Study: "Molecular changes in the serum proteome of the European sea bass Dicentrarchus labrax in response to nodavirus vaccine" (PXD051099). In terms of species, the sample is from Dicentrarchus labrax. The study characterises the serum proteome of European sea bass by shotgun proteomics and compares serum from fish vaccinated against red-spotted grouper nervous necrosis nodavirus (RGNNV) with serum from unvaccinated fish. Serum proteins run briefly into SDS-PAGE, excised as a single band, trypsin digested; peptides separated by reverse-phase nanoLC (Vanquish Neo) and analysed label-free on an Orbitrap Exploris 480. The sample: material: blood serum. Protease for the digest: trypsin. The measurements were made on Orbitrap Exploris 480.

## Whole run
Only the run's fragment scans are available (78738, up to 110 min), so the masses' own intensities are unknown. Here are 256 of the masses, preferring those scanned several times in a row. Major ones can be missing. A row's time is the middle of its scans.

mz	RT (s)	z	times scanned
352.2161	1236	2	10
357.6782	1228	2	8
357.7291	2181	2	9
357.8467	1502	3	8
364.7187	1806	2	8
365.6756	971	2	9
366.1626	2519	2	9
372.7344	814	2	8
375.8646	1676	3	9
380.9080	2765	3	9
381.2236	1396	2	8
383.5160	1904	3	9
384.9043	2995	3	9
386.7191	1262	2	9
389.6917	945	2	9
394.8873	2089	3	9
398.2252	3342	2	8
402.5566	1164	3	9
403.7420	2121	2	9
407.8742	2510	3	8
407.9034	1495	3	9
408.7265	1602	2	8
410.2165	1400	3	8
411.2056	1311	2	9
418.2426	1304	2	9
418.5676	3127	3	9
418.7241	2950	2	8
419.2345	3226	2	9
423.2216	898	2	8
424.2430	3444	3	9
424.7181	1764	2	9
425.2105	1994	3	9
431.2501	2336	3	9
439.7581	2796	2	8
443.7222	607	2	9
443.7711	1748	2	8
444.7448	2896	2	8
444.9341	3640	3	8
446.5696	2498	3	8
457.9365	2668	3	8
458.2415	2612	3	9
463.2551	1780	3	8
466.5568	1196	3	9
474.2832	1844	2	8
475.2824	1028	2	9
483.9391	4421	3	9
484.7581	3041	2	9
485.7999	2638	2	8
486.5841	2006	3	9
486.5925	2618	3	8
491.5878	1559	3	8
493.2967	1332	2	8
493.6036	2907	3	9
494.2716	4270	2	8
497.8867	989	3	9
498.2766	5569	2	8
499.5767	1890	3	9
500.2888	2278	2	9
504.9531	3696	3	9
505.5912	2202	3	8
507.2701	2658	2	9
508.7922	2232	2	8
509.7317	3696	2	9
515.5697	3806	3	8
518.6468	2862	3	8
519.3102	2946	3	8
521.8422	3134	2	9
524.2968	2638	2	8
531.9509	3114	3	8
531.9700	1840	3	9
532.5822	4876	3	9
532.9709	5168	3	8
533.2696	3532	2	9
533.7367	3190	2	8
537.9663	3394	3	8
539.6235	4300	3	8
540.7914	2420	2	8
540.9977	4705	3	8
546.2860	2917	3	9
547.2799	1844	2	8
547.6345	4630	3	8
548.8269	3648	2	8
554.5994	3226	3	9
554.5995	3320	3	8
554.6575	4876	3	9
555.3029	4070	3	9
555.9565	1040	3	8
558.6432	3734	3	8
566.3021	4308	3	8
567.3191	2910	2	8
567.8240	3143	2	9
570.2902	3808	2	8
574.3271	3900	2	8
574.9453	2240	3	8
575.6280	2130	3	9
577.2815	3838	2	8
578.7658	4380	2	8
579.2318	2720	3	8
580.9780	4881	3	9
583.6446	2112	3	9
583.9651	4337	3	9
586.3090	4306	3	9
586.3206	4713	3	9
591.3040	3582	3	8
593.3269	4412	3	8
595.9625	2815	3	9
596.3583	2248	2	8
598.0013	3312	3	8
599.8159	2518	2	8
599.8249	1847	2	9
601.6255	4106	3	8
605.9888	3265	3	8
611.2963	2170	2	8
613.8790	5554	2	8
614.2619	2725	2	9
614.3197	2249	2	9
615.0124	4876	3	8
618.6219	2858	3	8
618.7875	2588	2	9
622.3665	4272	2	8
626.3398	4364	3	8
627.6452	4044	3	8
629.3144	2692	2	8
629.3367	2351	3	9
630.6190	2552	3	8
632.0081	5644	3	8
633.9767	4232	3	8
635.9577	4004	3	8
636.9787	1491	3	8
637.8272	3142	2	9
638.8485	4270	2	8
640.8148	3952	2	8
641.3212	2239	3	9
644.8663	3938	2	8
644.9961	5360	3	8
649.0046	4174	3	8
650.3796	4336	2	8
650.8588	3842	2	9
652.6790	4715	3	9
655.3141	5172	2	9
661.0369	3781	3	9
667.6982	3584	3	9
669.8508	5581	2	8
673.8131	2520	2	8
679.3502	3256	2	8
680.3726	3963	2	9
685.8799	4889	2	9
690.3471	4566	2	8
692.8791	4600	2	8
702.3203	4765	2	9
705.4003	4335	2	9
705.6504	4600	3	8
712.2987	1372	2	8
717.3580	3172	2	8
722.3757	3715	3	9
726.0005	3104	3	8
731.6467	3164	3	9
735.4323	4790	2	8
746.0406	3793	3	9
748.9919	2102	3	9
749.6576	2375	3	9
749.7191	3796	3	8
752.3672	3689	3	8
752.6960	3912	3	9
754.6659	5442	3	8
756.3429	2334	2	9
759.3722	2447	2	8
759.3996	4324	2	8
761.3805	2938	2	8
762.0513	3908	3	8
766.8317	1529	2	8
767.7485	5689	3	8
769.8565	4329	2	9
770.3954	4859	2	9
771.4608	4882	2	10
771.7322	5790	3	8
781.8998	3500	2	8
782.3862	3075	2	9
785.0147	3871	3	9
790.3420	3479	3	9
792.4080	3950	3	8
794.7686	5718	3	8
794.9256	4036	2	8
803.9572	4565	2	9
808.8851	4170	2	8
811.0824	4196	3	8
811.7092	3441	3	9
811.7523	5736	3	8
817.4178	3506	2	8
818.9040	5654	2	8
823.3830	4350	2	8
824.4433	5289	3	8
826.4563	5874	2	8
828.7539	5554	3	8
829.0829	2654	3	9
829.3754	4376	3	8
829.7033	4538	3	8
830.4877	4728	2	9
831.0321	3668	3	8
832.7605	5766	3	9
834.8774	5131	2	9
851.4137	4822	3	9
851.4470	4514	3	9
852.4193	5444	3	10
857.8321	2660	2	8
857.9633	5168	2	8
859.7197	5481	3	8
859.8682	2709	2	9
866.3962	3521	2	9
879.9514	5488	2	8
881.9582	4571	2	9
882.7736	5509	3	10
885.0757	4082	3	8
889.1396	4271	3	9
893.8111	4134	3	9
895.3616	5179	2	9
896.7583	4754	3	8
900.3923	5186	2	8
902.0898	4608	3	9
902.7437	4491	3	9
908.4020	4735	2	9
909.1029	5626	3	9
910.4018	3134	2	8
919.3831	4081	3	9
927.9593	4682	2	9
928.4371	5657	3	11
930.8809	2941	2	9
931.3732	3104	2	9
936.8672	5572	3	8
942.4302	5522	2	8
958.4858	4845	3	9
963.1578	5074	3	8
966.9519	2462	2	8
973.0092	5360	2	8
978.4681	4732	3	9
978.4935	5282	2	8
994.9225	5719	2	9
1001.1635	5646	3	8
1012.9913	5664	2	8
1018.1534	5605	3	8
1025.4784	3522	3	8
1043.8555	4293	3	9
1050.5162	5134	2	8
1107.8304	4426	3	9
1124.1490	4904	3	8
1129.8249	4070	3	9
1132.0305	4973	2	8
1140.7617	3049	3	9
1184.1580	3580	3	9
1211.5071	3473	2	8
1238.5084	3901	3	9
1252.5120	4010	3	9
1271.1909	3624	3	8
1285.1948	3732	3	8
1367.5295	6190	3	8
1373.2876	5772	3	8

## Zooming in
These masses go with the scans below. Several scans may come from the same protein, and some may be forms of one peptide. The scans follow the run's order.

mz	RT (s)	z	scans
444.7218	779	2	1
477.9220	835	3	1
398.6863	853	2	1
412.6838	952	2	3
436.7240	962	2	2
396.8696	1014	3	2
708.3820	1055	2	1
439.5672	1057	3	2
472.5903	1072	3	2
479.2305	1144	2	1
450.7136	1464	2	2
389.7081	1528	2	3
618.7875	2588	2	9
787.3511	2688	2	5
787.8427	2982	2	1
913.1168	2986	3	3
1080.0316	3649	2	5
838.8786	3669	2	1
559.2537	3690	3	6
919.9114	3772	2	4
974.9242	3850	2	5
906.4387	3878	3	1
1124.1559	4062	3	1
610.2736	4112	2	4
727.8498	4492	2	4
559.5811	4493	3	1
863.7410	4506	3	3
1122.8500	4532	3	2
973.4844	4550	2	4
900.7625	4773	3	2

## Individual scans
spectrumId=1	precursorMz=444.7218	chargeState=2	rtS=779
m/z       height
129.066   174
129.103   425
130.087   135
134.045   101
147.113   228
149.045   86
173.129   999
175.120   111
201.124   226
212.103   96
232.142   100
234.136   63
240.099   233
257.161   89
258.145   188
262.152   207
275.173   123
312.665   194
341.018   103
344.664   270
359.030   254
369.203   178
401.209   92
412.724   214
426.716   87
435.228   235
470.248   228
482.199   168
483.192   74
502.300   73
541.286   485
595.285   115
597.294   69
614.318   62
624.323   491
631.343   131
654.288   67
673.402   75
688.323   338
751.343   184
Proposed peptide: SLM[Oxidation]ATHGR, probability 0.99
Fragment ions: 173.129 (a2), 175.120 (y1), 201.124 (b2), 232.142 (y2), 312.665 (y6-CH4SO²⁺), 344.664 (y6²⁺), 369.203 (y3), 401.209 (y7²⁺), 412.724 (prec-CH4SO²⁺), 470.248 (y4), 541.286 (y5), 624.323 (y6-CH4SO), 688.323 (y6)

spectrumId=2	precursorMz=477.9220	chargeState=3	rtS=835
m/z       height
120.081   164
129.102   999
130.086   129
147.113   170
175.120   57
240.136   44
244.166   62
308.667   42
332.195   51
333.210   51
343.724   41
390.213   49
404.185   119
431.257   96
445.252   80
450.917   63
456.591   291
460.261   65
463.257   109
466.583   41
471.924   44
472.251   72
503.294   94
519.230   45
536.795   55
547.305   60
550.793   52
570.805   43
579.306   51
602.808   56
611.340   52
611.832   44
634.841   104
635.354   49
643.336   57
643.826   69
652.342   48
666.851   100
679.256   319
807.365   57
Proposed peptide: VKRPTM[Oxidation]SHFGQK, probability 0.99
Fragment ions: 120.081 (F immonium), 129.102 (y1-H2O), 130.086 (y1-NH3), 147.113 (y1), 240.136 (y4²⁺), 308.667 (y5²⁺), 332.195 (y3), 456.591 (prec-CH4SO³⁺), 471.924 (prec-H2O³⁺), 472.251 (prec-NH3³⁺), 550.793 (b9²⁺), 570.805 (y10-CH4SO²⁺), 579.306 (b10²⁺), 602.808 (y10²⁺), 643.336 (b11²⁺), 666.851 (y11²⁺)

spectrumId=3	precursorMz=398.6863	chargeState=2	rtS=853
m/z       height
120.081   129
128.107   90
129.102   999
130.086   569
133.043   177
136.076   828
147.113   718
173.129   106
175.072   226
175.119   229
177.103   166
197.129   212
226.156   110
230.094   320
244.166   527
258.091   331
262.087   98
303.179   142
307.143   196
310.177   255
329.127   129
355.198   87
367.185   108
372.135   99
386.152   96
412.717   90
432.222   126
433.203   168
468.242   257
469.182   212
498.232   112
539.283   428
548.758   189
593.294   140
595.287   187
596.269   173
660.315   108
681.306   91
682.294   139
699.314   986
Proposed peptide: PC[Carbamidomethyl]AGTYK, probability 0.99
Fragment ions: 129.102 (y1-H2O), 130.086 (y1-NH3), 133.043 (C(cam) immonium), 136.076 (Y immonium), 147.113 (y1), 230.094 (a2), 258.091 (b2), 310.177 (y2), 329.127 (b3), 386.152 (b4), 468.242 (y4), 469.182 (b5-H2O), 539.283 (y5), 681.306 (y6-H2O), 682.294 (y6-NH3), 699.314 (y6)

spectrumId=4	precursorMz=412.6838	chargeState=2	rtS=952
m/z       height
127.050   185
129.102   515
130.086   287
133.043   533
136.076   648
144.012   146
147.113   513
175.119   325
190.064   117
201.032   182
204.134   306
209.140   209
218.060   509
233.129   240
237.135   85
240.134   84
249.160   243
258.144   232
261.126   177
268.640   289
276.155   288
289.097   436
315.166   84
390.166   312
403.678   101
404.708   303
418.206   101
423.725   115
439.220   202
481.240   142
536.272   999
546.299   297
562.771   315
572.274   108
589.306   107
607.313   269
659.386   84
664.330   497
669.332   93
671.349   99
Proposed peptide: C[Carbamidomethyl]GAPYEK, probability 0.99
Fragment ions: 129.102 (y1-H2O), 130.086 (y1-NH3), 133.043 (a1), 136.076 (Y immonium), 147.113 (y1), 190.064 (a2), 218.060 (b2), 258.144 (y2-H2O), 268.640 (y4²⁺), 276.155 (y2), 289.097 (b3), 390.166 (internal PYE), 403.678 (prec-H2O²⁺), 439.220 (y3), 536.272 (y4), 607.313 (y5), 664.330 (y6)

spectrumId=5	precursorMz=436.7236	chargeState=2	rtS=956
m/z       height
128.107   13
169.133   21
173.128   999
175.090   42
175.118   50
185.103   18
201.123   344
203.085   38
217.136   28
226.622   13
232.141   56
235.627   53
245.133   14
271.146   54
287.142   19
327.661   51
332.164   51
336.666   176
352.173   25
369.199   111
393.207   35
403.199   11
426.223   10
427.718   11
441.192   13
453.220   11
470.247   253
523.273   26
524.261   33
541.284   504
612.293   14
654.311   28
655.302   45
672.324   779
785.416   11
Relative to scan 1, this peptide measures about 16.00 Da lighter. Shared peaks include that scan's b2, y1, y2, y3, y4 and y5. Moved by the same mass, divided by the ion's charge: that scan's y6 to 672.324, y6²⁺ to 336.666, y7²⁺ to 393.207.
Proposed peptide: SLMATHGR, probability 0.99
Fragment ions: 173.128 (a2), 175.090 (internal MA-CO), 175.118 (y1), 201.123 (b2), 203.085 (internal MA), 217.136 (internal LM-CO), 226.622 (y4-H2O²⁺), 232.141 (y2), 235.627 (y4²⁺), 245.133 (internal LM), 271.146 (y5²⁺), 327.661 (y6-H2O²⁺), 332.164 (b3), 336.666 (y6²⁺), 352.173 (y3-NH3), 369.199 (y3), 393.207 (y7²⁺), 403.199 (b4), 427.718 (prec-H2O²⁺), 441.192 (internal MATH), 453.220 (y4-NH3), 470.247 (y4), 523.273 (y5-H2O), 524.261 (y5-NH3), 541.284 (y5), 654.311 (y6-H2O), 655.302 (y6-NH3), 672.324 (y6), 785.416 (y7)

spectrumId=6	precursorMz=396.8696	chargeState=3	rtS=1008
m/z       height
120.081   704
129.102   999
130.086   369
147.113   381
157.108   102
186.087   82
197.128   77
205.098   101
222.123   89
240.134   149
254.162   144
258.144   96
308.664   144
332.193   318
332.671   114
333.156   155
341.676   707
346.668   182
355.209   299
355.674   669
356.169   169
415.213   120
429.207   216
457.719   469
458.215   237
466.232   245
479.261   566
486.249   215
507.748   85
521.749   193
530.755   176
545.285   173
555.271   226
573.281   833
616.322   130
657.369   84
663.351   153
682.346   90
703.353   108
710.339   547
Against scan 2, the neutral mass is about 243.16 Da lighter. The peaks in common include scan 2's y1, y3, y4²⁺ and y5²⁺. Shifted by that mass, divided by the ion's charge: that scan's b9²⁺ to 429.207 (b7²⁺ here), b10²⁺ to 457.719 (b8²⁺ here), b11²⁺ to 521.749 (b9²⁺ here).
Proposed peptide: RPTMSHFGQK, probability 0.99
Fragment ions: 120.081 (F immonium), 129.102 (y1-H2O), 130.086 (y1-NH3), 147.113 (y1), 186.087 (internal GQ), 205.098 (internal FG), 240.134 (y4²⁺), 254.162 (b2), 258.144 (y2-NH3), 308.664 (y5²⁺), 332.193 (y3), 333.156 (internal FGQ), 346.668 (b6-H2O²⁺), 355.209 (b3), 355.674 (b6²⁺), 429.207 (b7²⁺), 457.719 (b8²⁺), 479.261 (y4), 486.249 (b4), 507.748 (y9-H2O²⁺), 521.749 (b9²⁺), 545.285 (a5), 555.271 (b5-H2O), 573.281 (b5), 616.322 (y5), 682.346 (a6), 703.353 (y6), 710.339 (b6)

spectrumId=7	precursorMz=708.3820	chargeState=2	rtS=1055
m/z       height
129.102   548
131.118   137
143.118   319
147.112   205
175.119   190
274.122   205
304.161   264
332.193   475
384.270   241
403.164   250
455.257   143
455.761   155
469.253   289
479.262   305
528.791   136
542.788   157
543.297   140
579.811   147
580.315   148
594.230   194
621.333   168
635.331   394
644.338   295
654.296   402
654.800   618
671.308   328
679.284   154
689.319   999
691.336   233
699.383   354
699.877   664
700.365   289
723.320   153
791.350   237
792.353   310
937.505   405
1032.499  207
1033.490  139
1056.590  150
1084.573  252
Relative to scan 2, this peptide measures about 15.99 Da lighter. Shared peaks include scan 2's y1 and y3. Moved by the same mass, divided by the ion's charge: that scan's b9²⁺ to 542.788, b11²⁺ to 635.331.
Proposed peptide: VKRPTMSHFGQK, probability 0.90
Fragment ions: 129.102 (y1-H2O), 147.112 (y1), 332.193 (y3), 384.270 (b3), 469.253 (b8²⁺), 479.262 (y4), 542.788 (b9²⁺), 635.331 (b11²⁺), 699.383 (prec-H2O²⁺), 699.877 (prec-NH3²⁺), 937.505 (b8), 1032.499 (y9), 1084.573 (b9)

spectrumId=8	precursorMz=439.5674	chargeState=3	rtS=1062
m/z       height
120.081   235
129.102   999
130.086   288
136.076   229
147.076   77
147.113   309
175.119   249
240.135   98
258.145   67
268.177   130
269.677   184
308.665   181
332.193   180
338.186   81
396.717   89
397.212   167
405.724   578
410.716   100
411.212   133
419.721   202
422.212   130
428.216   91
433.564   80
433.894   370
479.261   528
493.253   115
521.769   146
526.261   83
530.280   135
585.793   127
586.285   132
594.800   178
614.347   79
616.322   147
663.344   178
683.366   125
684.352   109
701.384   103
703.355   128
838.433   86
Against scan 7, the neutral mass is about 99.07 Da lighter. The peaks in common include scan 7's y1, y3 and y4. Shifted by that mass, divided by the ion's charge: scan 7's b8 to 838.433 (b7 here), b8²⁺ to 419.721 (b7²⁺ here), b9²⁺ to 493.253 (b8²⁺ here), b11²⁺ to 585.793 (b10²⁺ here).
Proposed peptide: KRPTMSHFGQK, probability 0.99
Fragment ions: 120.081 (F immonium), 129.102 (y1-H2O), 130.086 (y1-NH3), 147.113 (y1), 240.135 (y4²⁺), 258.145 (y2-NH3), 268.177 (b2-NH3), 308.665 (y5²⁺), 332.193 (y3), 410.716 (b7-H2O²⁺), 411.212 (b7-NH3²⁺), 419.721 (b7²⁺), 433.564 (prec-H2O³⁺), 433.894 (prec-NH3³⁺), 479.261 (y4), 493.253 (b8²⁺), 521.769 (b9²⁺), 585.793 (b10²⁺), 586.285 (y10-NH3²⁺), 594.800 (y10²⁺), 614.347 (b5), 616.322 (y5), 683.366 (b6-H2O), 684.352 (b6-NH3), 701.384 (b6), 703.355 (y6), 838.433 (b7)

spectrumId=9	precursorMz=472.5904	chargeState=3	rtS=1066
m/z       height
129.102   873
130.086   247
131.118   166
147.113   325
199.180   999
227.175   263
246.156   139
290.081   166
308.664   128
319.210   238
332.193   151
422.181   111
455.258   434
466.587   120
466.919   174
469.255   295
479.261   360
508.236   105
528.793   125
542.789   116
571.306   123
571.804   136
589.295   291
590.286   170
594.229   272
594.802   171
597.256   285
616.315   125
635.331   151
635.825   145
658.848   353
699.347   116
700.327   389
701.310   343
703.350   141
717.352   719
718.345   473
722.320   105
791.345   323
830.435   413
Same neutral mass as scan 7, at another charge and at about the same time. Shared peaks include scan 7's b8²⁺, b9²⁺, b11²⁺, y1, y3 and y4.
Proposed peptide: VKRPTMSHFGQK, probability 0.99
Fragment ions: 129.102 (y1-H2O), 130.086 (y1-NH3), 147.113 (y1), 308.664 (y5²⁺), 332.193 (y3), 466.587 (prec-H2O³⁺), 466.919 (prec-NH3³⁺), 469.255 (b8²⁺), 479.261 (y4), 508.236 (y9-NH3²⁺), 542.789 (b9²⁺), 594.802 (y10²⁺), 616.315 (y5), 635.331 (b11²⁺), 658.848 (y11²⁺), 701.310 (internal PTMSHF), 703.350 (y6)

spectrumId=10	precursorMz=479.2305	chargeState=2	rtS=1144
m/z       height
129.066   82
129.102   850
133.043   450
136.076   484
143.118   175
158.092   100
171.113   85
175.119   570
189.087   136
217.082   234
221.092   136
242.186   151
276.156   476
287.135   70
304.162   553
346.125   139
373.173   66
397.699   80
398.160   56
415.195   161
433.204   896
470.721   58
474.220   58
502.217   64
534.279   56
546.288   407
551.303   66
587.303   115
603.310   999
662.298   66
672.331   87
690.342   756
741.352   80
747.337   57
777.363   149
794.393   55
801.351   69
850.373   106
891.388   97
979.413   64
Proposed peptide: YGADYGRR, probability 0.95
Fragment ions: 136.076 (Y immonium), 158.092 (y1-NH3), 175.119 (y1), 221.092 (b2), 276.156 (y4²⁺), 397.699 (y7²⁺), 470.721 (prec-NH3²⁺), 534.279 (y4-NH3), 551.303 (y4), 777.363 (y7-NH3), 794.393 (y7)

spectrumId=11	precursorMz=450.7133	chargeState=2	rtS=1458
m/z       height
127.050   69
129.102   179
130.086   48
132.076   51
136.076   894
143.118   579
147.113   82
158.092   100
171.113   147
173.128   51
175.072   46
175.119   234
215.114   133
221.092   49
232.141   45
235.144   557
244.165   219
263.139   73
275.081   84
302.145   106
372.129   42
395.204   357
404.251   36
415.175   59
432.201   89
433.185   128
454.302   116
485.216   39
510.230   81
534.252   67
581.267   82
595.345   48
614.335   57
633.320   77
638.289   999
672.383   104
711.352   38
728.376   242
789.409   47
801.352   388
Proposed peptide: VYGADYGR, probability 0.99
Fragment ions: 136.076 (Y immonium), 158.092 (y1-NH3), 175.119 (y1), 215.114 (y2-NH3), 221.092 (internal YG), 232.141 (y2), 235.144 (a2), 263.139 (b2), 395.204 (y3), 510.230 (y4), 581.267 (y5), 638.289 (y6), 801.352 (y7)

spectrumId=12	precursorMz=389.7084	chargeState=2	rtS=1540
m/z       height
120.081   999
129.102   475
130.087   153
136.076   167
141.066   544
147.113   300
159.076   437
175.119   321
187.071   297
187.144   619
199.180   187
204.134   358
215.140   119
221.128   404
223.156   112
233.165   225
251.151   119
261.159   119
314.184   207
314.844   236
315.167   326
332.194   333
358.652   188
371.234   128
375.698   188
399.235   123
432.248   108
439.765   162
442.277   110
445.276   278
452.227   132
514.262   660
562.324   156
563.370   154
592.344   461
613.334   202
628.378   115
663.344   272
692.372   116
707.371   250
Proposed peptide: ADFIQGK, probability 0.99
Fragment ions: 120.081 (F immonium), 129.102 (y1-H2O), 130.087 (y1-NH3), 147.113 (y1), 159.076 (a2), 187.071 (b2), 204.134 (y2), 314.184 (y3-H2O), 315.167 (y3-NH3), 332.194 (y3), 445.276 (y4), 592.344 (y5), 707.371 (y6)

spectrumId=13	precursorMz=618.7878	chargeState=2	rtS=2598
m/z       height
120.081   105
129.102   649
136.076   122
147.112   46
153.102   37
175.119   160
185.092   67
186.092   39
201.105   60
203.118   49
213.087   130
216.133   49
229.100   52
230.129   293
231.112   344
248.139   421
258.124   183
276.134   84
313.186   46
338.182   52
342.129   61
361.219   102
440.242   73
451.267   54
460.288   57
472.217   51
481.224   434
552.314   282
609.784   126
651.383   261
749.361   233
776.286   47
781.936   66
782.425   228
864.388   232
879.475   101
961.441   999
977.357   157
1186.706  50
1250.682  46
Proposed peptide: QFPDEC[Carbamidomethyl]VSVR, probability 0.99
Fragment ions: 120.081 (F immonium), 175.119 (y1), 185.092 (internal PD-CO), 213.087 (internal PD), 248.139 (a2), 258.124 (b2-H2O), 276.134 (b2), 342.129 (internal PDE), 361.219 (y3), 460.288 (y4), 472.217 (y8-H2O²⁺), 481.224 (y8²⁺), 609.784 (prec-H2O²⁺), 749.361 (y6), 864.388 (y7), 961.441 (y8)

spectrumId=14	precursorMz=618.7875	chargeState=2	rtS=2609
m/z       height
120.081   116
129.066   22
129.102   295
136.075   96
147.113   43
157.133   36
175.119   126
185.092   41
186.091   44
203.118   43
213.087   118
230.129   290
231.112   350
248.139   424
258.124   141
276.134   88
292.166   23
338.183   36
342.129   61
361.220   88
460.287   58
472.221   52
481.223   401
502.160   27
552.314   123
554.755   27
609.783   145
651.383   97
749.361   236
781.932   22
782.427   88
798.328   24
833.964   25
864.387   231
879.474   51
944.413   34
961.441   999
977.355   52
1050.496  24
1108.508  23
The same precursor as scan 13 and at about the same time. Recurring here: scan 13's b2, y1, y3, y4, y6, y7, y8 and y8²⁺.
Proposed peptide: QFPDEC[Carbamidomethyl]VSVR, probability 0.99
Fragment ions: 120.081 (F immonium), 175.119 (y1), 185.092 (internal PD-CO), 213.087 (internal PD), 248.139 (a2), 258.124 (b2-H2O), 276.134 (b2), 342.129 (internal PDE), 361.220 (y3), 460.287 (y4), 472.221 (y8-H2O²⁺), 481.223 (y8²⁺), 502.160 (internal PDEC[Carbamidomethyl]), 554.755 (y9²⁺), 609.783 (prec-H2O²⁺), 749.361 (y6), 864.387 (y7), 944.413 (y8-NH3), 961.441 (y8), 1108.508 (y9)

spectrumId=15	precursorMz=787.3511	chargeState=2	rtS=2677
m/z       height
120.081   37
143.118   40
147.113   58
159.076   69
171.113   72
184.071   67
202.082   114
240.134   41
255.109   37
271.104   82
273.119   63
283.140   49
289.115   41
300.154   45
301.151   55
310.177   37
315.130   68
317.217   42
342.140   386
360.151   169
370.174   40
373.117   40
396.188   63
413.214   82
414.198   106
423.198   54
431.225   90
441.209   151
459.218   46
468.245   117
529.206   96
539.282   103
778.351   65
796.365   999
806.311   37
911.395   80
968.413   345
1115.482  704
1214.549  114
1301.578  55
Compared with scan 3, this peptide measures about 777.33 Da heavier. Shared peaks include that scan's y1, y2, y4 and y5.
Proposed peptide: ASNSVFGDPC[Carbamidomethyl]AGTYK, probability 0.99
Fragment ions: 120.081 (F immonium), 147.113 (y1), 159.076 (b2), 184.071 (internal SN-H2O), 202.082 (internal SN), 255.109 (b3-H2O), 271.104 (internal SNS-H2O), 273.119 (b3), 283.140 (internal NSV-H2O), 289.115 (internal SNS), 301.151 (internal NSV), 310.177 (y2), 342.140 (b4-H2O), 360.151 (b4), 373.117 (internal DPC[Carbamidomethyl]), 431.225 (a5), 441.209 (b5-H2O), 459.218 (b5), 468.245 (y4), 539.282 (y5), 796.365 (y7), 911.395 (y8), 968.413 (y9), 1115.482 (y10), 1214.549 (y11), 1301.578 (y12)

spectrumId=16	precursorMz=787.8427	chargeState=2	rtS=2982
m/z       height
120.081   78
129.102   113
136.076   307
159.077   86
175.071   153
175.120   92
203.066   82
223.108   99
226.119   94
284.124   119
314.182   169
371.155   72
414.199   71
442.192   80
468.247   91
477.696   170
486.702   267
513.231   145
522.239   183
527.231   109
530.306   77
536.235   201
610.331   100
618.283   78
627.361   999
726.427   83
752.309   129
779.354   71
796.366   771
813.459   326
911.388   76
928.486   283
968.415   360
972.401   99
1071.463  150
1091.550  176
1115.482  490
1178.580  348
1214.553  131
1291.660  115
Against scan 15, this peptide measures about 0.98 Da heavier. The peaks in common include that scan's b2, y4, y7, y8, y9, y10 and y11.
Proposed peptide: ASN[Deamidated]SVFGDPC[Carbamidomethyl]AGTYK, probability 0.98
Fragment ions: 120.081 (F immonium), 129.102 (y1-H2O), 136.076 (Y immonium), 159.077 (b2), 442.192 (b5-H2O), 468.247 (y4), 796.366 (y7), 911.388 (y8), 968.415 (y9), 1115.482 (y10), 1214.553 (y11)

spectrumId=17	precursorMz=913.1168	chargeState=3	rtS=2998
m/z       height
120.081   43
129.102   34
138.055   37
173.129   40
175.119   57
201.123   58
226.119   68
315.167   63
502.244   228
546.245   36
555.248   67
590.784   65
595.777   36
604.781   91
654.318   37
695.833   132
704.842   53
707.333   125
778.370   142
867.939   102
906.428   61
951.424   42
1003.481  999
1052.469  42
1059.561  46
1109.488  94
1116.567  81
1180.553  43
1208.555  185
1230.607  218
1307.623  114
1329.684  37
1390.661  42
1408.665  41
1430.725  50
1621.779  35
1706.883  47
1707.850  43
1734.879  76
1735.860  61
Proposed peptide: FTSSRDQETGVVTVNLPQAGSTSAER, probability 0.99
Fragment ions: 120.081 (F immonium), 173.129 (internal VT-CO), 175.119 (y1), 201.123 (internal VT), 226.119 (internal PQ), 315.167 (internal TVN), 502.244 (y10²⁺), 555.248 (b10²⁺), 595.777 (b11-H2O²⁺), 604.781 (b11²⁺), 654.318 (b12²⁺), 695.833 (b13-H2O²⁺), 704.842 (b13²⁺), 707.333 (y7), 778.370 (y8), 867.939 (b16²⁺), 906.428 (y9), 951.424 (b8), 1003.481 (y10), 1052.469 (b9), 1109.488 (b10), 1116.567 (y11), 1180.553 (a11), 1208.555 (b11), 1230.607 (y12), 1307.623 (b12), 1329.684 (y13), 1390.661 (b13-H2O), 1408.665 (b13), 1430.725 (y14), 1621.779 (b15), 1706.883 (a16), 1734.879 (b16)

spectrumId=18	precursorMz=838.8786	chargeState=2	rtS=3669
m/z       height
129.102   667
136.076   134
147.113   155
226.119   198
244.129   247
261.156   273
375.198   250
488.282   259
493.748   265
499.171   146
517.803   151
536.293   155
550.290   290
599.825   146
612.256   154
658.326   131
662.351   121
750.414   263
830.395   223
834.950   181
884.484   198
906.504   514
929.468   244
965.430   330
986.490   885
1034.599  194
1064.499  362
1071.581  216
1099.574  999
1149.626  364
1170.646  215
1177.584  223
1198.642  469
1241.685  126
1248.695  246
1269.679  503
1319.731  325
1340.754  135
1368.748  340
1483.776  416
Proposed peptide: NSC[Carbamidomethyl]HLVFC[Carbamidomethyl]APWER at M+1, probability 0.85
Fragment ions: 499.171 (b4), 612.256 (b5), 658.326 (y5), 965.430 (y7), 1064.499 (y8), 1177.584 (y9)

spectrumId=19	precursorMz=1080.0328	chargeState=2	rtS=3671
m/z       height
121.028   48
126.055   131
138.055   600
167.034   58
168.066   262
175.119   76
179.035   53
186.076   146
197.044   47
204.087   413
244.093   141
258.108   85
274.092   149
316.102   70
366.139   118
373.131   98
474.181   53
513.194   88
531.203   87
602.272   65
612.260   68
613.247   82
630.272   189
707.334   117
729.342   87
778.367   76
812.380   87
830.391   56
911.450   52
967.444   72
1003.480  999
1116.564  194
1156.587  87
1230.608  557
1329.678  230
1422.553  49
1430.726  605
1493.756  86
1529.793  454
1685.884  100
Relative to scan 17, the neutral mass is about 578.28 Da lighter. Shared peaks include that scan's y1, y7, y8, y10, y11, y12, y13 and y14. Shifted by that mass: scan 17's b9 to 474.181 (b4 here), b10 to 531.203 (b5 here), b11 to 630.272 (b6 here), b12 to 729.342 (b7 here), b13 to 830.391 (b8 here).
Proposed peptide: DQETGVVTVNLPQAGSTSAER, probability 0.99
Fragment ions: 175.119 (y1), 244.093 (b2), 258.108 (internal QE), 373.131 (b3), 474.181 (b4), 513.194 (b5-H2O), 531.203 (b5), 612.260 (b6-H2O), 613.247 (b6-NH3), 630.272 (b6), 707.334 (y7), 729.342 (b7), 778.367 (y8), 812.380 (b8-H2O), 830.391 (b8), 911.450 (b9-H2O), 1003.480 (y10), 1116.564 (y11), 1156.587 (b11), 1230.608 (y12), 1329.678 (y13), 1430.726 (y14), 1529.793 (y15), 1685.884 (y17)

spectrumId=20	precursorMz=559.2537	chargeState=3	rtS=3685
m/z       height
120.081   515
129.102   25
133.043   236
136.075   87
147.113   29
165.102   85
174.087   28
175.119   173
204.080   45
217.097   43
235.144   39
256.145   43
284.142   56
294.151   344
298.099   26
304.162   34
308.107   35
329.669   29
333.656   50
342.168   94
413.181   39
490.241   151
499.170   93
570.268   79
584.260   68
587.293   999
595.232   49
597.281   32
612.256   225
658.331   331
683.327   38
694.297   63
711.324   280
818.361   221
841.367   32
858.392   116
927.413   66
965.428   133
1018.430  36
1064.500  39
Proposed peptide: NSC[Carbamidomethyl]HLVFC[Carbamidomethyl]APWER, probability 0.99
Fragment ions: 120.081 (F immonium), 133.043 (C(cam) immonium), 174.087 (a2), 175.119 (y1), 256.145 (internal PW-CO), 284.142 (internal PW), 294.151 (y4²⁺), 298.099 (internal C[Carbamidomethyl]H), 304.162 (y2), 308.107 (internal FC[Carbamidomethyl]), 329.669 (y5²⁺), 413.181 (internal PWE), 490.241 (y3), 499.170 (b4), 570.268 (y4-NH3), 584.260 (a5), 587.293 (y4), 595.232 (b5-NH3), 612.256 (b5), 658.331 (y5), 683.327 (a6), 694.297 (b6-NH3), 711.324 (b6), 818.361 (y6), 841.367 (b7-NH3), 858.392 (b7), 965.428 (y7), 1018.430 (b8), 1064.500 (y8)

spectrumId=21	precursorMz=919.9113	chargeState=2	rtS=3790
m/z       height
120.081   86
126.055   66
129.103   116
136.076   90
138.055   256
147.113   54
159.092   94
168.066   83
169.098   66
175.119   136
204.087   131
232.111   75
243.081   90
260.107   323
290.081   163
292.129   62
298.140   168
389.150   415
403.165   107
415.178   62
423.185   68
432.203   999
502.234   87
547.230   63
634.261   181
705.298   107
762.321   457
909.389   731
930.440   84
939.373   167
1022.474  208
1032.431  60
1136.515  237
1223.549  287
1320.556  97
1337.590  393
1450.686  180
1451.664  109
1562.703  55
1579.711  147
Proposed peptide: VC[Carbamidomethyl]ELNSNIFGASDPC[Carbamidomethyl]R, probability 0.99
Fragment ions: 120.081 (F immonium), 175.119 (y1), 232.111 (a2), 260.107 (b2), 290.081 (internal C[Carbamidomethyl]E), 389.150 (b3), 403.165 (internal C[Carbamidomethyl]EL), 415.178 (y3-NH3), 432.203 (y3), 502.234 (b4), 547.230 (y4), 634.261 (y5), 705.298 (y6), 762.321 (y7), 909.389 (y8), 930.440 (b8), 1022.474 (y9), 1136.515 (y10), 1223.549 (y11), 1320.556 (y12-NH3), 1337.590 (y12), 1450.686 (y13), 1562.703 (y14-NH3), 1579.711 (y14)

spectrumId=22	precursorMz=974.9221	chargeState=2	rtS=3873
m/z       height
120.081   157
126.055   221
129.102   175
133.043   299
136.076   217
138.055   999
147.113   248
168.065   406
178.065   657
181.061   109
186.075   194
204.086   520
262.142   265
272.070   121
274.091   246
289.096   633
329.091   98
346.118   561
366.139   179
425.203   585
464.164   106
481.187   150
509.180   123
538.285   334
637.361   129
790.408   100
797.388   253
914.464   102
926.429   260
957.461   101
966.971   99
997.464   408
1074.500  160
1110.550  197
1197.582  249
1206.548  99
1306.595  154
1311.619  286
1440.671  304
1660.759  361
Proposed peptide: C[Carbamidomethyl]QGYENSLAEC[Carbamidomethyl]VIYDK, probability 0.99
Fragment ions: 129.102 (y1-H2O), 133.043 (a1), 136.076 (Y immonium), 147.113 (y1), 262.142 (y2), 272.070 (b2-NH3), 289.096 (b2), 329.091 (b3-NH3), 346.118 (b3), 425.203 (y3), 481.187 (a4), 509.180 (b4), 538.285 (y4), 637.361 (y5), 797.388 (y6), 926.429 (y7), 997.464 (y8), 1110.550 (y9), 1197.582 (y10), 1311.619 (y11), 1440.671 (y12), 1660.759 (y14)

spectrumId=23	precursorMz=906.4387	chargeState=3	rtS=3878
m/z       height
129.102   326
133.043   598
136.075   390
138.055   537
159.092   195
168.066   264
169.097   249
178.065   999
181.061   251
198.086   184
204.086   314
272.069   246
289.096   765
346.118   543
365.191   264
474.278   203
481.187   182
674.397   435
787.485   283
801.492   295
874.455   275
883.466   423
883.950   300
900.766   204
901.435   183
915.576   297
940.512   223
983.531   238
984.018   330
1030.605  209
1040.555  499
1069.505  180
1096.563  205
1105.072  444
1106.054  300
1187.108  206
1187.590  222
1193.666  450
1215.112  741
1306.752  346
Against scan 22, this peptide measures about 768.46 Da heavier. Recurring here: that scan's b2 and b3. Shifted by that mass: that scan's y1 to 915.576 (y8 here), y2 to 1030.605 (y9 here), y3 to 1193.666 (y10 here), y4 to 1306.752 (y11 here).
Proposed peptide: C[Carbamidomethyl]QGYENSLAEC[Carbamidomethyl]VIYDKISLGNRK, probability 0.99
Fragment ions: 129.102 (y1-H2O), 133.043 (a1), 136.075 (Y immonium), 272.069 (b2-NH3), 289.096 (b2), 346.118 (b3), 474.278 (y4), 674.397 (y6), 787.485 (y7), 874.455 (y15-H2O²⁺), 883.466 (y15²⁺), 900.766 (prec-NH3³⁺), 915.576 (y8), 983.531 (y17²⁺), 1030.605 (y9), 1040.555 (y18²⁺), 1096.563 (y19-NH3²⁺), 1105.072 (y19²⁺), 1193.666 (y10), 1215.112 (y21²⁺), 1306.752 (y11)

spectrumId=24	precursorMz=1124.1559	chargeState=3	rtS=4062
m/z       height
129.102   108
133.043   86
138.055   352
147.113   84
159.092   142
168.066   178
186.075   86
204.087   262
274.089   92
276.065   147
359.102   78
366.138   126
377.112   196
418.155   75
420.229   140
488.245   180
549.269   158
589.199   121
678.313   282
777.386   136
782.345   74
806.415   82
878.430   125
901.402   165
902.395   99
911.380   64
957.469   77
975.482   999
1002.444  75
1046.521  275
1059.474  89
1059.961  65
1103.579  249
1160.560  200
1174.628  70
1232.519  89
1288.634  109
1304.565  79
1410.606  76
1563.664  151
Proposed peptide: unidentified

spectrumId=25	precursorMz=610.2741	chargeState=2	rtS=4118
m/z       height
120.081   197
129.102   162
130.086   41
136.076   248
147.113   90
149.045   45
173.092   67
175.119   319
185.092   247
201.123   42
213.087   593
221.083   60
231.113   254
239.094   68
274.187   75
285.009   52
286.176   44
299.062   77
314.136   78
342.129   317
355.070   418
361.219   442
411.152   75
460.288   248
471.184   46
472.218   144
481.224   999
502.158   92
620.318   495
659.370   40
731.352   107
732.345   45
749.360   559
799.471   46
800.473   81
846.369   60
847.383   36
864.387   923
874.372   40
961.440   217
Compared with scan 14, this peptide measures about 17.03 Da lighter. The peaks in common include scan 14's y1, y3, y4, y6, y7, y8 and y8²⁺.
Proposed peptide: [Gln->pyro-Glu]-QFPDEC[Carbamidomethyl]VSVR, probability 0.99
Fragment ions: 120.081 (F immonium), 175.119 (y1), 185.092 (internal PD-CO), 213.087 (internal PD), 231.113 (a2), 274.187 (y2), 286.176 (internal VSV), 342.129 (internal PDE), 361.219 (y3), 460.288 (y4), 471.184 (b4), 472.218 (y8-H2O²⁺), 481.224 (y8²⁺), 502.158 (internal PDEC[Carbamidomethyl]), 620.318 (y5), 731.352 (y6-H2O), 749.360 (y6), 846.369 (y7-H2O), 864.387 (y7), 961.440 (y8)

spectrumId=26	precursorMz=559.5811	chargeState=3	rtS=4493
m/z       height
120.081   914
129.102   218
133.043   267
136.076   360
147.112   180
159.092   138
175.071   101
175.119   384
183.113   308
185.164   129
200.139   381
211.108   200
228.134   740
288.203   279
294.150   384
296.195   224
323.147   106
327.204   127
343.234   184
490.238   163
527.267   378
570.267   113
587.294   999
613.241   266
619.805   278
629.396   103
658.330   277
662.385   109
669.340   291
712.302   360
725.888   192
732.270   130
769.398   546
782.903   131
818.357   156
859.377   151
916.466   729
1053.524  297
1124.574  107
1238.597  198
Relative to scan 20, the neutral mass is about 0.98 Da heavier. Recurring here: that scan's y1, y3, y4, y4²⁺, y5 and y6. Moved by the same mass: that scan's b5 to 613.241, b6 to 712.302, b7 to 859.377.
Proposed peptide: N[Deamidated]SC[Carbamidomethyl]HLVFC[Carbamidomethyl]APWER, probability 0.95
Fragment ions: 120.081 (F immonium), 133.043 (C(cam) immonium), 159.092 (W immonium), 175.071 (a2), 175.119 (y1), 294.150 (y4²⁺), 490.238 (y3), 570.267 (y4-NH3), 587.294 (y4), 613.241 (b5), 658.330 (y5), 712.302 (b6), 818.357 (y6), 859.377 (b7)

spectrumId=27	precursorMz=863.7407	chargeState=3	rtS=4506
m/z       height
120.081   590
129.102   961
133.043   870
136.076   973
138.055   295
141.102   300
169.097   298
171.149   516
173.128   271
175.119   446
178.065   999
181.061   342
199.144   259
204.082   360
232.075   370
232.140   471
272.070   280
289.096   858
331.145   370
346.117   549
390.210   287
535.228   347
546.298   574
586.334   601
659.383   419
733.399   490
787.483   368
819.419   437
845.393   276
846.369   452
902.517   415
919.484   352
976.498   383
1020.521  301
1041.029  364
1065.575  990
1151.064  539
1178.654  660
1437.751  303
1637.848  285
Compared with scan 23, the neutral mass is about 128.09 Da lighter. The peaks in common include scan 23's b2 and b3. Moved by the same mass: that scan's y6 to 546.298 (y5 here), y7 to 659.383 (y6 here), y8 to 787.483 (y7 here), y9 to 902.517 (y8 here), y10 to 1065.575 (y9 here).
Proposed peptide: C[Carbamidomethyl]QGYENSLAEC[Carbamidomethyl]VIYDKISLGNR, probability 0.99
Fragment ions: 133.043 (a1), 136.076 (Y immonium), 175.119 (y1), 272.070 (b2-NH3), 289.096 (b2), 346.117 (b3), 546.298 (y5), 659.383 (y6), 787.483 (y7), 819.419 (y14²⁺), 902.517 (y8), 919.484 (y16²⁺), 976.498 (y17²⁺), 1041.029 (y18²⁺), 1065.575 (y9), 1151.064 (y20²⁺), 1178.654 (y10), 1437.751 (y12), 1637.848 (y14)

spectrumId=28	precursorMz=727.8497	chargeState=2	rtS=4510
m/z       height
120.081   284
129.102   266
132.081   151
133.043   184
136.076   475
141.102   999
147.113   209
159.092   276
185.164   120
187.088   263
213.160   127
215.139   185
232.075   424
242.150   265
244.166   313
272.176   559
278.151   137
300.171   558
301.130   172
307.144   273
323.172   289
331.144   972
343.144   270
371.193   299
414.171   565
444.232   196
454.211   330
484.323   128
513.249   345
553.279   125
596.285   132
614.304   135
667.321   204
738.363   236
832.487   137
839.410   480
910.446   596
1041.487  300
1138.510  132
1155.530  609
Proposed peptide: LWNMATANVFC[Carbamidomethyl]K, probability 0.99
Fragment ions: 120.081 (F immonium), 129.102 (y1-H2O), 133.043 (C(cam) immonium), 147.113 (y1), 159.092 (W immonium), 272.176 (a2), 300.171 (b2), 301.130 (internal WN), 307.144 (y2), 454.211 (y3), 553.279 (y4), 667.321 (y5), 738.363 (y6), 839.410 (y7), 910.446 (y8), 1041.487 (y9), 1138.510 (y10-NH3), 1155.530 (y10)

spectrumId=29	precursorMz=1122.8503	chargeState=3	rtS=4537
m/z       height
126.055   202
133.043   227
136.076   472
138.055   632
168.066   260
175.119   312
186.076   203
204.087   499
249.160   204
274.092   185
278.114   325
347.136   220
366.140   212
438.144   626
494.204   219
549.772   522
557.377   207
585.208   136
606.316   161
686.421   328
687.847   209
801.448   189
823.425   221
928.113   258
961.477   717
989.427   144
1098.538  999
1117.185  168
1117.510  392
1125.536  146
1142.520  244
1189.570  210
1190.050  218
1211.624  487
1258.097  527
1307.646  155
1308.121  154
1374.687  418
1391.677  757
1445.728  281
Proposed peptide: YNC[Carbamidomethyl]FPAVHQVTC[Carbamidomethyl]EDSLAYLHC[Carbamidomethyl]DEGLVIR, probability 0.99
Fragment ions: 133.043 (C(cam) immonium), 136.076 (Y immonium), 175.119 (y1), 278.114 (b2), 438.144 (b3), 549.772 (y9²⁺), 557.377 (y5), 585.208 (b4), 606.316 (y10²⁺), 686.421 (y6), 687.847 (y11²⁺), 801.448 (y7), 823.425 (y14²⁺), 961.477 (y8), 989.427 (b8), 1098.538 (y9), 1117.185 (prec-NH3³⁺), 1117.510 (prec-NH3³⁺ 13C), 1125.536 (y19²⁺), 1189.570 (y20²⁺), 1211.624 (y10), 1258.097 (y21²⁺), 1374.687 (y11), 1391.677 (y24²⁺), 1445.728 (y12)

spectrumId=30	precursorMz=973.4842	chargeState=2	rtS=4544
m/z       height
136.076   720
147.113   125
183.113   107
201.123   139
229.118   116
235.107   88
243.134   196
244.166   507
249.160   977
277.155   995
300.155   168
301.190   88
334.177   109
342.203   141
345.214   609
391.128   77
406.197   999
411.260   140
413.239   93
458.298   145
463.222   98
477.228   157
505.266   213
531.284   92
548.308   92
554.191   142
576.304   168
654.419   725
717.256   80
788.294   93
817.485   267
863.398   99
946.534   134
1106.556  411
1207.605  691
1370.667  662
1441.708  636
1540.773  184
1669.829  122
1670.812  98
Proposed peptide: YLEVAYTC[Carbamidomethyl]EYPVITPK, probability 0.99
Fragment ions: 136.076 (Y immonium), 147.113 (y1), 201.123 (internal EV-CO), 229.118 (internal EV), 235.107 (internal AY), 243.134 (internal LE), 244.166 (y2), 249.160 (a2), 277.155 (b2), 300.155 (internal EVA), 334.177 (internal VAY), 342.203 (internal LEV), 345.214 (y3), 391.128 (internal TC[Carbamidomethyl]E), 406.197 (b3), 411.260 (internal PVIT), 413.239 (internal LEVA), 458.298 (y4), 463.222 (internal EVAY), 505.266 (b4), 548.308 (a5), 554.191 (internal YTC[Carbamidomethyl]E), 576.304 (b5), 654.419 (y6), 817.485 (y7), 946.534 (y8), 1106.556 (y9), 1207.605 (y10), 1370.667 (y11), 1441.708 (y12), 1540.773 (y13), 1669.829 (y14)

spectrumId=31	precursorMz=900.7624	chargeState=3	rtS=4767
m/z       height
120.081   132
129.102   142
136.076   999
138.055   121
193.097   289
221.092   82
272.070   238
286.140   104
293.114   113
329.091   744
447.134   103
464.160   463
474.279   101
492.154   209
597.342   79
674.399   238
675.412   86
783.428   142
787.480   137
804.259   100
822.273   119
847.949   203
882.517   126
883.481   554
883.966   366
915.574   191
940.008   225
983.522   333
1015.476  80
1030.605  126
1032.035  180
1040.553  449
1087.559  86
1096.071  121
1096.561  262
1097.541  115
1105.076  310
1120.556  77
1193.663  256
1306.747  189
Relative to scan 23, the neutral mass is about 17.03 Da lighter. Recurring here: that scan's y7, y8, y9, y10, y11, y17²⁺, y18²⁺ and y19²⁺. Shifted by that mass: that scan's b2 to 272.070, b3 to 329.091.
Proposed peptide: C[Carbamidomethyl]Q[Ammonia-loss]GYENSLAEC[Carbamidomethyl]VIYDKISLGNRK, probability 0.70
Fragment ions: 129.102 (y1-H2O), 136.076 (Y immonium), 193.097 (internal GY-CO), 221.092 (internal GY), 272.070 (b2), 293.114 (internal YE), 329.091 (b3), 464.160 (a4), 474.279 (y4), 492.154 (b4), 597.342 (y10²⁺), 674.399 (y6), 783.428 (y13²⁺), 787.480 (y7), 804.259 (b7-H2O), 822.273 (b7), 847.949 (y14²⁺), 915.574 (y8), 940.008 (y16²⁺), 983.522 (y17²⁺), 1030.605 (y9), 1032.035 (y18-NH3²⁺), 1040.553 (y18²⁺), 1096.071 (y19-H2O²⁺), 1096.561 (y19-NH3²⁺), 1105.076 (y19²⁺), 1193.663 (y10), 1306.747 (y11)

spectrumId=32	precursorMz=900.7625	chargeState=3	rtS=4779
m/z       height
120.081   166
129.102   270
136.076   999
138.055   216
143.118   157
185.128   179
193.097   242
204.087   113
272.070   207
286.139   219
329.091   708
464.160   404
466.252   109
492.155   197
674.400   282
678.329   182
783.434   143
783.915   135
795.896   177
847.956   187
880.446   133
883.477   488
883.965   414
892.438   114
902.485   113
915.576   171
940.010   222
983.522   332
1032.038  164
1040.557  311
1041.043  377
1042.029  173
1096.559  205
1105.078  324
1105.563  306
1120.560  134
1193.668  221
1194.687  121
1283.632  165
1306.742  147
Against scan 23, this peptide measures about 17.03 Da lighter. Shared peaks include that scan's y6, y8, y10, y11, y15²⁺, y17²⁺, y18²⁺ and y19²⁺. Shifted by that mass: scan 23's b2 to 272.070, b3 to 329.091.
Proposed peptide: C[Carbamidomethyl]Q[Ammonia-loss]GYENSLAEC[Carbamidomethyl]VIYDKISLGNRK, probability 0.70; else C[Carbamidomethyl]QGYEN[Ammonia-loss]SLAEC[Carbamidomethyl]VIYDKISLGNRK, probability 0.05
Too few site-determining ions to place the modification firmly.
Fragment ions (best match): 129.102 (y1-H2O), 136.076 (Y immonium), 185.128 (internal LA), 272.070 (b2), 329.091 (b3), 464.160 (a4), 492.155 (b4), 674.400 (y6), 783.434 (y13²⁺), 847.956 (y14²⁺), 883.477 (y15²⁺), 915.576 (y8), 940.010 (y16²⁺), 983.522 (y17²⁺), 1032.038 (y18-NH3²⁺), 1040.557 (y18²⁺), 1096.559 (y19-NH3²⁺), 1105.078 (y19²⁺), 1193.668 (y10), 1306.742 (y11)

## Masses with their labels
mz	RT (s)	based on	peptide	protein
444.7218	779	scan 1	SLM[Oxidation]ATHGR	cfi
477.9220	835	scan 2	VKRPTM[Oxidation]SHFGQK	cfi
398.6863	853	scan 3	PC[Carbamidomethyl]AGTYK	Uncharacterized protein (A0A8P4KDQ9)
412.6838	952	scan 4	C[Carbamidomethyl]GAPYEK	cfi
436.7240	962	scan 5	SLMATHGR	cfi
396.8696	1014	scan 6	RPTMSHFGQK	cfi
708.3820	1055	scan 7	VKRPTMSHFGQK	cfi
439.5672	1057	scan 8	KRPTMSHFGQK	cfi
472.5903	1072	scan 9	VKRPTMSHFGQK	cfi
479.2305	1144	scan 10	YGADYGRR	Uncharacterized protein (A0A8P4KDQ9)
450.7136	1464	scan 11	VYGADYGR	Uncharacterized protein (A0A8P4KDQ9)
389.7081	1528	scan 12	ADFIQGK	cfi
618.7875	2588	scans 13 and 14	QFPDEC[Carbamidomethyl]VSVR	cfi
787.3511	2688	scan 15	ASNSVFGDPC[Carbamidomethyl]AGTYK	Uncharacterized protein (A0A8P4KDQ9)
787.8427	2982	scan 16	ASN[Deamidated]SVFGDPC[Carbamidomethyl]AGTYK	Uncharacterized protein (A0A8P4KDQ9)
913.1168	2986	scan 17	FTSSRDQETGVVTVNLPQAGSTSAER	cfi
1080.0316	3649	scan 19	DQETGVVTVNLPQAGSTSAER	cfi
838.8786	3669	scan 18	NSC[Carbamidomethyl]HLVFC[Carbamidomethyl]APWER at M+1	cfi
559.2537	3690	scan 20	NSC[Carbamidomethyl]HLVFC[Carbamidomethyl]APWER	cfi
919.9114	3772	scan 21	VC[Carbamidomethyl]ELNSNIFGASDPC[Carbamidomethyl]R	Uncharacterized protein (A0A8P4KDQ9)
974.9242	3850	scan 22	C[Carbamidomethyl]QGYENSLAEC[Carbamidomethyl]VIYDK	cfi
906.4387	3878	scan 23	C[Carbamidomethyl]QGYENSLAEC[Carbamidomethyl]VIYDKISLGNRK	cfi
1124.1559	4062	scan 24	unlabelled	-
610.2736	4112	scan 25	[Gln->pyro-Glu]-QFPDEC[Carbamidomethyl]VSVR	cfi
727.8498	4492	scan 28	LWNMATANVFC[Carbamidomethyl]K	cfi
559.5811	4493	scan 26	N[Deamidated]SC[Carbamidomethyl]HLVFC[Carbamidomethyl]APWER	cfi
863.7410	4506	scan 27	C[Carbamidomethyl]QGYENSLAEC[Carbamidomethyl]VIYDKISLGNR	cfi
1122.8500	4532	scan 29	YNC[Carbamidomethyl]FPAVHQVTC[Carbamidomethyl]EDSLAYLHC[Carbamidomethyl]DEGLVIR	Uncharacterized protein (A0A8P4KDQ9)
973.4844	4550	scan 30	YLEVAYTC[Carbamidomethyl]EYPVITPK	Uncharacterized protein (A0A8P4KDQ9)
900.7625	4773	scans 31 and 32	C[Carbamidomethyl]Q[Ammonia-loss]GYENSLAEC[Carbamidomethyl]VIYDKISLGNRK (uncertain)	cfi, if the peptide is right

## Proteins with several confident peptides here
- Scans 1, 2, 4, 5, 6, 7, 8, 9, 12, 13, 14, 17, 18, 19, 20, 22, 23, 25, 26, 27 and 28: 14 peptides of trypsin (cfi, A0A8C4H1E1). These scans cover residues 74-86, 129-173, 180-191 and 202-249 of its 651 residues. Scans 31 and 32 may belong here too.
- Scans 3, 10, 11, 15, 16, 21, 29 and 30: 7 peptides of Uncharacterized protein (A0A8P4KDQ9). These scans cover residues 246-261, 271-307 and 347-377 of its 380 residues.